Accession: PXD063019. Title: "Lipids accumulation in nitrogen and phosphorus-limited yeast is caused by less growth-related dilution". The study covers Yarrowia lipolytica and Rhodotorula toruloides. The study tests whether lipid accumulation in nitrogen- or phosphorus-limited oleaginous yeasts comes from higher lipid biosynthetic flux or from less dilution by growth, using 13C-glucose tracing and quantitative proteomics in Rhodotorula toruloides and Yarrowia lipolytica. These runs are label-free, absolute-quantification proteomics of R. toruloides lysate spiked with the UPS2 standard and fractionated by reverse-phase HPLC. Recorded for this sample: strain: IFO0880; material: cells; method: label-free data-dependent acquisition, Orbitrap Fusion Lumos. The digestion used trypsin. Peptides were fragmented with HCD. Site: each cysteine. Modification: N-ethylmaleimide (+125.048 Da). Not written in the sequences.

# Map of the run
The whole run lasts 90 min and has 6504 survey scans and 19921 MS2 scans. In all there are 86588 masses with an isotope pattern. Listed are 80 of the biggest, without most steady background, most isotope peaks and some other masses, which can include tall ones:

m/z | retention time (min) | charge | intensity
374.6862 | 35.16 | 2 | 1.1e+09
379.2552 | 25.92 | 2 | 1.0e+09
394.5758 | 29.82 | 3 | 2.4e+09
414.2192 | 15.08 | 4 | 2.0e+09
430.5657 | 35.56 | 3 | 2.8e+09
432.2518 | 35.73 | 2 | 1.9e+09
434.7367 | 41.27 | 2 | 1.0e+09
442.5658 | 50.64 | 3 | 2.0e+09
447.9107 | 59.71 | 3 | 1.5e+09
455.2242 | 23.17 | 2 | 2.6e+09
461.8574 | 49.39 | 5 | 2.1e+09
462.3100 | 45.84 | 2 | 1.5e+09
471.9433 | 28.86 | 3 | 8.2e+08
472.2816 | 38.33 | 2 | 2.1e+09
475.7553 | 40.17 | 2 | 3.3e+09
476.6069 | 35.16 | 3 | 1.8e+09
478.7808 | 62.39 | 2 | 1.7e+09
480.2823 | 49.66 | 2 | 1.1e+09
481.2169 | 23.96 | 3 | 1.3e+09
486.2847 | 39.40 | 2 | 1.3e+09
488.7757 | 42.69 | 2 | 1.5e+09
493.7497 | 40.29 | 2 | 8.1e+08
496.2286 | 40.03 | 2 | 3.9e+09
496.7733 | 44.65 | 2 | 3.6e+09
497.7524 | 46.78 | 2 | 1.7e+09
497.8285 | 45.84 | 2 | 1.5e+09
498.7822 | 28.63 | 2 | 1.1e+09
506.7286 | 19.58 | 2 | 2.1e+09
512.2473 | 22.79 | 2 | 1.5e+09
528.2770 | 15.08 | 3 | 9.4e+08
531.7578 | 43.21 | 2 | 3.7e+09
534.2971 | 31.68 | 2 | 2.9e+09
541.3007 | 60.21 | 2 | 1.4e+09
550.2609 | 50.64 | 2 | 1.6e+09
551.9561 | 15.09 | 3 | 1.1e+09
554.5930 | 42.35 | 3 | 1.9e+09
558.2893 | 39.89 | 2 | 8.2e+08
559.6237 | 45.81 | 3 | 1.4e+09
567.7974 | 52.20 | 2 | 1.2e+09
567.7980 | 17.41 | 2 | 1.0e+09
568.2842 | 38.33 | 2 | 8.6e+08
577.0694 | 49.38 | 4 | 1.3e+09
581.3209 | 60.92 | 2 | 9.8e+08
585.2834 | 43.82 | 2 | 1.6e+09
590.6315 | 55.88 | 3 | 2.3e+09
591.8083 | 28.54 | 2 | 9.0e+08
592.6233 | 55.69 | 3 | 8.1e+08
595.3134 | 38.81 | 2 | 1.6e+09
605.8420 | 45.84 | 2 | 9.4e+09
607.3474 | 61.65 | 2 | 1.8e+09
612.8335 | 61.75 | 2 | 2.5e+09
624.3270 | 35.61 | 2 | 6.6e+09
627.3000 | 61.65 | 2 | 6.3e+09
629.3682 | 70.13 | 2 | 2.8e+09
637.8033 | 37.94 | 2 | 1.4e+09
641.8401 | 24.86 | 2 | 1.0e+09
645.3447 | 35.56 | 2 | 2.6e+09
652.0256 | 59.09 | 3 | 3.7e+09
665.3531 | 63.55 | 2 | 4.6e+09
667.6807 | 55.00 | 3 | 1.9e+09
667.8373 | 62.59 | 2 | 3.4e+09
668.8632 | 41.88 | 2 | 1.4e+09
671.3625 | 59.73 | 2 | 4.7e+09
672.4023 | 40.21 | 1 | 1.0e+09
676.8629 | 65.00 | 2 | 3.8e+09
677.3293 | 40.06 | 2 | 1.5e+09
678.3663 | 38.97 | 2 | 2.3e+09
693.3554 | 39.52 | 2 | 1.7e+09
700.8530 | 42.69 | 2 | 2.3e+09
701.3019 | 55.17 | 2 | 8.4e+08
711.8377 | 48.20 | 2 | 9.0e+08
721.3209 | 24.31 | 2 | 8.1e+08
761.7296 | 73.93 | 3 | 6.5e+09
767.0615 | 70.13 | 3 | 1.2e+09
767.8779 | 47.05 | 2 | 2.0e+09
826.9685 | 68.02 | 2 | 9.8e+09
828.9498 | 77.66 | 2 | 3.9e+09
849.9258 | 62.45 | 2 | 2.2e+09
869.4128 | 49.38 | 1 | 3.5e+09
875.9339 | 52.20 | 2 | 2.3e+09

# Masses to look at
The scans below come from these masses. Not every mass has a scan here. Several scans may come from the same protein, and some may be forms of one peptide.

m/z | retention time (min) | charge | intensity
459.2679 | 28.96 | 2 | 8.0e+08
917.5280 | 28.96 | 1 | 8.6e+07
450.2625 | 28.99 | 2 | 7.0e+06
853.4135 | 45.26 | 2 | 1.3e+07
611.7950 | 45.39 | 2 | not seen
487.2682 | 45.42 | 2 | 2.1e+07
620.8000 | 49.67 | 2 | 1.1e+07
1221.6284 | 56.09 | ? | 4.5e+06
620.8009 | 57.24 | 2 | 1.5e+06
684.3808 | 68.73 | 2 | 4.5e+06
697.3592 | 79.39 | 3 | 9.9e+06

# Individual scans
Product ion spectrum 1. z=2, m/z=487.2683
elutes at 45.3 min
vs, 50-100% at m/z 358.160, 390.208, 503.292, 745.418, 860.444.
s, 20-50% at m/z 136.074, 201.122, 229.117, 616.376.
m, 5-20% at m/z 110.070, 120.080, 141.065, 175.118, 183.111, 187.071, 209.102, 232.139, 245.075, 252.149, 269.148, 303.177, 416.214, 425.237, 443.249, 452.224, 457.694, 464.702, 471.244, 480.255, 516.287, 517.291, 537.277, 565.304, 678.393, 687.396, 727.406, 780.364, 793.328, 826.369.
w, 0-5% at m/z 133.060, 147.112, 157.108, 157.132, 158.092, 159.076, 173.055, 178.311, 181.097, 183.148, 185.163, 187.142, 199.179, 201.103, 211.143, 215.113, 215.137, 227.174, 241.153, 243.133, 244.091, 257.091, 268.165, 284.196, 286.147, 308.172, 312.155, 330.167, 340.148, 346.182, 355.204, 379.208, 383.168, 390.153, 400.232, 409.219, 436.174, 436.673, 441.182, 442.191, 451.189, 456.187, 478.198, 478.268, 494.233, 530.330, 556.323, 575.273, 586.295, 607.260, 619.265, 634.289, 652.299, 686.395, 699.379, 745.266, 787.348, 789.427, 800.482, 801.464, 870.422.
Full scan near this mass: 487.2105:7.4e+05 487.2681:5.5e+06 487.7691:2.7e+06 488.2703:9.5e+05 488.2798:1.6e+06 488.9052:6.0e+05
Rank 1: LDELLSAGR
ID confidence: firm, 99%
Source protein: tRNA pseudouridine synthase 1 (FGENESH: predicted gene_9.132, A0A0K3CKG4)
Fragment assignments:
* 141.065 = internal SA-H2O
* 157.108 = y1-H2O
* 158.092 = y1-NH3
* 159.076 = internal SA
* 175.118 = y1
* 199.179 = internal LL-CO
* 201.122 = a2
* 215.113 = y2-NH3
* 215.137 = internal EL-CO
* 227.174 = internal LL
* 229.117 = b2
* 232.139 = y2
* 243.133 = internal EL
* 245.075 = internal DE
* 252.149 = y5++
* 286.147 = y3-NH3
* 303.177 = y3
* 330.167 = a3
* 340.148 = b3-H2O
* 358.160 = b3
* 390.208 = y4
* 443.249 = a4
* 471.244 = b4
* 503.292 = y5
* 616.376 = y6
* 727.406 = y7-H2O
* 745.418 = y7
* 860.444 = y8

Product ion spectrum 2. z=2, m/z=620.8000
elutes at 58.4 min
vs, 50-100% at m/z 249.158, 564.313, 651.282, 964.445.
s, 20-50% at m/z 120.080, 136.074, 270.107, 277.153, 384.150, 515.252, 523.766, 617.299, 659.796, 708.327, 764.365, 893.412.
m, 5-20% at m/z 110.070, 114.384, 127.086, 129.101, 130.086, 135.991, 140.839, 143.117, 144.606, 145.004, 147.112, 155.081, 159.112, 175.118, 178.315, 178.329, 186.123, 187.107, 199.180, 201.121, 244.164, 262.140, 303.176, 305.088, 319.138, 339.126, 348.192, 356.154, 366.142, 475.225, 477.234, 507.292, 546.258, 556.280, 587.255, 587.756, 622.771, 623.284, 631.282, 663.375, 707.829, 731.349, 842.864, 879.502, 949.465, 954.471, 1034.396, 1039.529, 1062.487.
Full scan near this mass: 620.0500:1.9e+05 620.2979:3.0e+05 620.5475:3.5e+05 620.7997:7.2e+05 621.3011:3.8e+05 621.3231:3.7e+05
Rank 1: YLAEFAAGDQR
ID confidence: firm, 99%
Source protein: RHTO0S04e00562g1_1 (RHTO0S_04e00562g, A0A061AWI4)
Fragment assignments:
* 120.080 = immonium F
* 136.074 = immonium Y
* 175.118 = y1
* 249.158 = a2
* 277.153 = b2
* 303.176 = y2
* 348.192 = b3
* 475.225 = y4
* 477.234 = b4
* 546.258 = y5
* 617.299 = y6
* 764.365 = y7
* 893.412 = y8
* 964.445 = y9

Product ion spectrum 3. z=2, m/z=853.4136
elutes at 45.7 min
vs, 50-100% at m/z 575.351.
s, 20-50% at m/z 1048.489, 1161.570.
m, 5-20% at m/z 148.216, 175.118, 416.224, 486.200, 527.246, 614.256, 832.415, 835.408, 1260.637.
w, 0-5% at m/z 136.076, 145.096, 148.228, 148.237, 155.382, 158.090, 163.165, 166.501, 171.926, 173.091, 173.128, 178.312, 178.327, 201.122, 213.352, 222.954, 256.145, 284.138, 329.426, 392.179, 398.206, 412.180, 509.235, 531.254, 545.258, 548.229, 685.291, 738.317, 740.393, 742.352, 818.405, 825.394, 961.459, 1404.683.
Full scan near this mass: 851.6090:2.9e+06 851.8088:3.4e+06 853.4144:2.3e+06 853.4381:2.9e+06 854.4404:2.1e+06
Rank 1: TAEGSVISESTIDGPSR
ID confidence: firm, 99%
Source protein: BY PROTMAP: gi|647401031|emb|CDR46961.1| RHTO0S13e04104g1_1 [Rhodosporidium toruloides] (FGENESH: predicted gene_18.59, A0A0K3CS35)
Fragment assignments:
* 145.096 = a2
* 158.090 = y1-NH3
* 173.091 = b2
* 173.128 = internal IS-CO
* 175.118 = y1
* 201.122 = internal IS
* 416.224 = y4
* 527.246 = b6-H2O
* 531.254 = y5
* 545.258 = b6
* 832.415 = y8
* 1048.489 = y10
* 1161.570 = y11
* 1260.637 = y12
* 1404.683 = y14

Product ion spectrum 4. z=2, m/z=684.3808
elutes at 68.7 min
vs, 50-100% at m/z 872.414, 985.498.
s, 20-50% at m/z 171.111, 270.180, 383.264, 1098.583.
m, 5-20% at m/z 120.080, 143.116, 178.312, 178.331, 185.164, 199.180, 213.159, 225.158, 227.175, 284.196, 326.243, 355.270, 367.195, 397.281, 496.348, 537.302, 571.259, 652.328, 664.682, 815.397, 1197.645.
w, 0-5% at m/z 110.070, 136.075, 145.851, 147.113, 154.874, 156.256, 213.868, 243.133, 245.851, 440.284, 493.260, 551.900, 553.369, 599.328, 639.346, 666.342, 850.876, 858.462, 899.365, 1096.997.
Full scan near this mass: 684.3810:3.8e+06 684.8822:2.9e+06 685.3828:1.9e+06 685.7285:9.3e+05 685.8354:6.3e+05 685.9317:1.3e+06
Rank 1: VAVLIGYN[Deamidated]GIGYK
ID confidence: firm, 99%
Source protein: tRNA pseudouridine synthase 1 (FGENESH: predicted gene_9.132, A0A0K3CKG4)
Fragment assignments:
* 136.075 = immonium Y
* 143.116 = a2
* 147.113 = y1
* 171.111 = b2
* 185.164 = internal VL-CO
* 199.180 = internal LI-CO
* 213.159 = internal VL
* 227.175 = internal LI
* 270.180 = b3
* 284.196 = internal AVL
* 326.243 = internal VLI
* 355.270 = a4
* 367.195 = y3
* 383.264 = b4
* 397.281 = internal AVLI
* 496.348 = b5
* 537.302 = y5
* 553.369 = b6
* 599.328 = y11++
* 652.328 = y6
* 815.397 = y7
* 872.414 = y8
* 985.498 = y9
* 1098.583 = y10
* 1197.645 = y11

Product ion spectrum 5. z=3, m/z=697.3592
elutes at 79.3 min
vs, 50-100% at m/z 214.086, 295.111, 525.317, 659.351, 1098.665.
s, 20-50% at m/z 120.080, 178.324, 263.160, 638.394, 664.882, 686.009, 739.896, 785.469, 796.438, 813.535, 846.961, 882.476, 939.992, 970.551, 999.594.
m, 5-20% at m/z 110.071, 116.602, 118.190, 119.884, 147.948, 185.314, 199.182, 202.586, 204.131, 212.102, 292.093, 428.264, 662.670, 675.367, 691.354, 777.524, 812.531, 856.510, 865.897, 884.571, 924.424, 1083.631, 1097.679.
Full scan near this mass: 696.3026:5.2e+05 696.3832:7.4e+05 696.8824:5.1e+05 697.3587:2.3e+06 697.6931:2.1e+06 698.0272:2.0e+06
Rank 1: NPDATIEEHINAFLPPGVR
ID confidence: firm, 99%
Source protein: tRNA pseudouridine synthase 1 (FGENESH: predicted gene_9.132, A0A0K3CKG4)
Fragment assignments:
* 110.071 = immonium H
* 120.080 = immonium F
* 212.102 = b2
* 263.160 = y5++
* 428.264 = y4
* 525.317 = y5
* 638.394 = y6
* 659.351 = y18+++
* 675.367 = y12++
* 691.354 = prec-H2O+++
* 739.896 = y13++
* 785.469 = y7
* 796.438 = y14++
* 846.961 = y15++
* 856.510 = y8
* 882.476 = y16++
* 939.992 = y17++
* 970.551 = y9
* 1083.631 = y10

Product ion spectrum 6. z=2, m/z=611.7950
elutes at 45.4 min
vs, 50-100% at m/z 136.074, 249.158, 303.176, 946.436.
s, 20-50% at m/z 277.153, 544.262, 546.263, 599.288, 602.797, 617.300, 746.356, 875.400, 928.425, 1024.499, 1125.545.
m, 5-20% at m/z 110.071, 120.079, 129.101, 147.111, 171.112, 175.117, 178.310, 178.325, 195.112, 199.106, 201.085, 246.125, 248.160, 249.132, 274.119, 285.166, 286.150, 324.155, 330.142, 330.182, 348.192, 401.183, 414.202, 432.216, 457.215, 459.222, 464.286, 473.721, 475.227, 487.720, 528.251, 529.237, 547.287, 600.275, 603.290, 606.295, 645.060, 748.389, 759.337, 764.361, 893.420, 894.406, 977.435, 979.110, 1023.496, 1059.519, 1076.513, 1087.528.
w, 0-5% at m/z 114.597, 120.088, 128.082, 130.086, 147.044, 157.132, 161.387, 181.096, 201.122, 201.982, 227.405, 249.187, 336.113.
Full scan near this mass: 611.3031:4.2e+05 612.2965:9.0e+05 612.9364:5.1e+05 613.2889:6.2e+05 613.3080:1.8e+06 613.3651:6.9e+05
Against scan 2, the neutral mass is about 18.01 Da lighter. Recurring here: that scan's b2, b3, y1, y2, y4, y5, y6 and y7. Shifted by that mass: scan 2's b4 to 459.222, y8 to 875.400, y9 to 946.436.
Rank 1: YLAE[Dehydrated]FAAGDQR
ID confidence: fair, 70%
Also possible: YLAEFAAGD[Dehydrated]QR - speculative, 10%; anything else - speculative, 20%
The doubt is over which residue is modified.
Source protein: RHTO0S04e00562g1_1 (RHTO0S_04e00562g, A0A061AWI4), if the peptide is right
Fragment assignments (best match):
* 120.079 = immonium F
* 136.074 = immonium Y
* 175.117 = y1
* 249.158 = a2
* 277.153 = b2
* 285.166 = y2-H2O
* 286.150 = y2-NH3
* 303.176 = y2
* 330.142 = internal AE[Dehydrated]F
* 330.182 = b3-H2O
* 348.192 = b3
* 401.183 = y3-NH3
* 457.215 = y4-H2O
* 459.222 = b4
* 473.721 = y9++
* 475.227 = y4
* 528.251 = y5-H2O
* 529.237 = y5-NH3
* 546.263 = y5
* 599.288 = y6-H2O
* 600.275 = y6-NH3
* 602.797 = prec-H2O++
* 603.290 = prec-NH3++
* 606.295 = b5
* 617.300 = y6
* 746.356 = y7-H2O
* 764.361 = y7
* 875.400 = y8
* 928.425 = y9-H2O
* 946.436 = y9
* 1059.519 = y10

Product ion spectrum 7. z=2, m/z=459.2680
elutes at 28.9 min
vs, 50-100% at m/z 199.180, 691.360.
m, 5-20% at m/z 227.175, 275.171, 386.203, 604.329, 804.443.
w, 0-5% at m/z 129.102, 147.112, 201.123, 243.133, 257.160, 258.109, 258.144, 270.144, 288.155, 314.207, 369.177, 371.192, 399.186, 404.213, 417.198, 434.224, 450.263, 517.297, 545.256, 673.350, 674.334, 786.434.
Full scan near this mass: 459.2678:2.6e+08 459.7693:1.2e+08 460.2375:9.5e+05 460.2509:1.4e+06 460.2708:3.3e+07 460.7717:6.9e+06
Rank 1: IISSIEQK
ID confidence: firm, 99%
Source protein: RHTO0S04e00562g1_1 (RHTO0S_04e00562g, A0A061AWI4)
Fragment assignments:
* 129.102 = y1-H2O
* 147.112 = y1
* 199.180 = a2
* 201.123 = internal IS
* 227.175 = b2
* 243.133 = internal IE
* 257.160 = y2-H2O
* 258.109 = internal EQ
* 258.144 = y2-NH3
* 270.144 = internal ISS-H2O
* 275.171 = y2
* 288.155 = internal ISS
* 314.207 = b3
* 371.192 = internal IEQ
* 386.203 = y3-H2O
* 404.213 = y3
* 417.198 = internal SSIE
* 450.263 = prec-H2O++
* 517.297 = y4
* 604.329 = y5
* 673.350 = y6-H2O
* 674.334 = y6-NH3
* 691.360 = y6
* 786.434 = y7-H2O
* 804.443 = y7

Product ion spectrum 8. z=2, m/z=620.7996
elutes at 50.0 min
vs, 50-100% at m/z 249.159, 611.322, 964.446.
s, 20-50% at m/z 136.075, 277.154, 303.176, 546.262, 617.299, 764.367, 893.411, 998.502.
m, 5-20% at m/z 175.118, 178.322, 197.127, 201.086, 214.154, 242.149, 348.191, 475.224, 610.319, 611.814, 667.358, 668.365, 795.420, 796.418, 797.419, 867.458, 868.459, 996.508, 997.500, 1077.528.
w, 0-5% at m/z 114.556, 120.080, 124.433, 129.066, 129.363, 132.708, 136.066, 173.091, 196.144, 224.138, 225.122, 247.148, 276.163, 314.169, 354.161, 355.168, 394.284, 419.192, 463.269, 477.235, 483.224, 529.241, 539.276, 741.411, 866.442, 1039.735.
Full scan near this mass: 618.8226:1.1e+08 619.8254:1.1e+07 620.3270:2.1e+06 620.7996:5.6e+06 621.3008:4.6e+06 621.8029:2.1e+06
The same precursor as scan 2, but 8 min earlier. Shared peaks include scan 2's y1, y2, y4, y5, y6, y7, y8 and y9.
Rank 1: YLAEFAAGDQR
ID confidence: firm, 99%
Source protein: RHTO0S04e00562g1_1 (RHTO0S_04e00562g, A0A061AWI4)
Fragment assignments:
* 120.080 = immonium F
* 129.066 = internal AG
* 136.075 = immonium Y
* 173.091 = internal AE-CO
* 175.118 = y1
* 201.086 = internal AE
* 249.159 = a2
* 277.154 = b2
* 303.176 = y2
* 314.169 = internal LAE
* 348.191 = b3
* 419.192 = internal AEFA
* 475.224 = y4
* 477.235 = b4
* 529.241 = y5-NH3
* 546.262 = y5
* 617.299 = y6
* 764.367 = y7
* 893.411 = y8
* 964.446 = y9
* 1077.528 = y10

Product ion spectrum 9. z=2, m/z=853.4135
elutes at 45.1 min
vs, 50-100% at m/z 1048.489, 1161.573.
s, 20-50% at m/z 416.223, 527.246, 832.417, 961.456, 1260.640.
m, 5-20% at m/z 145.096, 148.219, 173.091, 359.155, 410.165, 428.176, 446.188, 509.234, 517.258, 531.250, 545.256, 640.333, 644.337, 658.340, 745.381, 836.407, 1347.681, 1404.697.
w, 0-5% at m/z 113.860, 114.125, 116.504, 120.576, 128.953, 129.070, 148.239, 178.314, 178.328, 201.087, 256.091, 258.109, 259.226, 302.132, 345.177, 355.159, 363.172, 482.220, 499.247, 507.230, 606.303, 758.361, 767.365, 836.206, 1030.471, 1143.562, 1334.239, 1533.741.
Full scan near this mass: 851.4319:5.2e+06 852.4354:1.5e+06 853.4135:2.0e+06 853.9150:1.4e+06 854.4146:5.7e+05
Same precursor as scan 3. The peaks in common include scan 3's b6, y4, y5, y8, y10, y11, y12 and y14.
Rank 1: TAEGSVISESTIDGPSR
ID confidence: firm, 99%
Source protein: BY PROTMAP: gi|647401031|emb|CDR46961.1| RHTO0S13e04104g1_1 [Rhodosporidium toruloides] (FGENESH: predicted gene_18.59, A0A0K3CS35)
Fragment assignments:
* 145.096 = a2
* 173.091 = b2
* 201.087 = internal AE
* 258.109 = internal AEG
* 302.132 = b3
* 359.155 = b4
* 416.223 = y4
* 428.176 = b5-H2O
* 446.188 = b5
* 517.258 = a6
* 527.246 = b6-H2O
* 531.250 = y5
* 545.256 = b6
* 640.333 = b7-H2O
* 644.337 = y6
* 658.340 = b7
* 745.381 = b8
* 758.361 = y15-H2O++
* 767.365 = y15++
* 832.417 = y8
* 961.456 = b10
* 1030.471 = y10-H2O
* 1048.489 = y10
* 1143.562 = y11-H2O
* 1161.573 = y11
* 1260.640 = y12
* 1347.681 = y13
* 1404.697 = y14
* 1533.741 = y15

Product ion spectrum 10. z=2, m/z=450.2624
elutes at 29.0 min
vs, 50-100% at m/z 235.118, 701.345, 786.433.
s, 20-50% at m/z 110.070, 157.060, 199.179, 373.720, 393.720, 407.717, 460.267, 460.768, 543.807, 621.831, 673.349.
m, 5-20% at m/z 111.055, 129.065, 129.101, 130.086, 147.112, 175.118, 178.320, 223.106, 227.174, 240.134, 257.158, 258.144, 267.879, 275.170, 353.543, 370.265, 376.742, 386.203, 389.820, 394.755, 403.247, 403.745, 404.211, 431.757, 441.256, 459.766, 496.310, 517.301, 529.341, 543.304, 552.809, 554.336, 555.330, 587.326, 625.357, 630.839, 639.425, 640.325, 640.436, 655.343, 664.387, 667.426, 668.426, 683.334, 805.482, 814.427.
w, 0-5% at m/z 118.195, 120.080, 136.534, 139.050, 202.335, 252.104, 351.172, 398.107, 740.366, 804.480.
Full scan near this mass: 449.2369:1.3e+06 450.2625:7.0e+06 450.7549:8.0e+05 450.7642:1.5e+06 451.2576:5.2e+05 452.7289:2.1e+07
Rank 1: IISS[Dehydrated]IEQK
ID confidence: tentative, 45%
Also possible: IIS[Dehydrated]SIEQK - tentative, 40%
The doubt is over which residue is modified.
Source protein: RHTO0S04e00562g1_1 (RHTO0S_04e00562g, A0A061AWI4)
Fragment assignments (best match):
* 129.101 = y1-H2O
* 130.086 = y1-NH3
* 147.112 = y1
* 199.179 = a2
* 227.174 = b2
* 257.158 = y2-H2O
* 258.144 = y2-NH3
* 275.170 = y2
* 386.203 = y3-H2O
* 393.720 = y7++
* 404.211 = y3
* 441.256 = prec-H2O++
* 496.310 = b5
* 517.301 = y4
* 625.357 = b6
* 655.343 = y6-H2O
* 673.349 = y6
* 786.433 = y7

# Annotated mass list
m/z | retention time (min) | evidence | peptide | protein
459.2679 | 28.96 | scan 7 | IISSIEQK | RHTO0S04e00562g1_1 (A0A061AWI4)
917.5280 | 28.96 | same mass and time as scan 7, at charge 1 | IISSIEQK | RHTO0S04e00562g1_1 (A0A061AWI4)
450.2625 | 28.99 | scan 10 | IISS[Dehydrated]IEQK (site uncertain) | RHTO0S04e00562g1_1 (A0A061AWI4)
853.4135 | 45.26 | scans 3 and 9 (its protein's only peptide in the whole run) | TAEGSVISESTIDGPSR | BY PROTMAP: gi|647401031|emb|CDR46961.1| RHTO0S13e04104g1_1 [Rhodosporidium toruloides] (A0A0K3CS35) (rests on one peptide)
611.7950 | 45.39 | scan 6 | YLAE[Dehydrated]FAAGDQR (uncertain) | RHTO0S04e00562g1_1 (A0A061AWI4), if the peptide is right
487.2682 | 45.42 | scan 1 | LDELLSAGR | tRNA pseudouridine synthase 1 (A0A0K3CKG4)
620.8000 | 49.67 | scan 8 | YLAEFAAGDQR | RHTO0S04e00562g1_1 (A0A061AWI4)
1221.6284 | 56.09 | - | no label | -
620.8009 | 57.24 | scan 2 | YLAEFAAGDQR | RHTO0S04e00562g1_1 (A0A061AWI4)
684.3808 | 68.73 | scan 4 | VAVLIGYN[Deamidated]GIGYK | tRNA pseudouridine synthase 1 (A0A0K3CKG4)
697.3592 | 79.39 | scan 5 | NPDATIEEHINAFLPPGVR | tRNA pseudouridine synthase 1 (A0A0K3CKG4)

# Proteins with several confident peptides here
- Scans 1, 4 and 5: 3 peptides of tRNA pseudouridine synthase 1 (FGENESH: predicted gene_9.132, A0A0K3CKG4). These scans cover residues 152-164, 231-249 and 474-482 of its 594 residues.
- Scans 2, 7, 8 and 10: 2 peptides of RHTO0S04e00562g1_1 (RHTO0S_04e00562g, A0A061AWI4). These scans cover residues 67-74 and 136-146 of its 266 residues. Scan 6 may belong here too.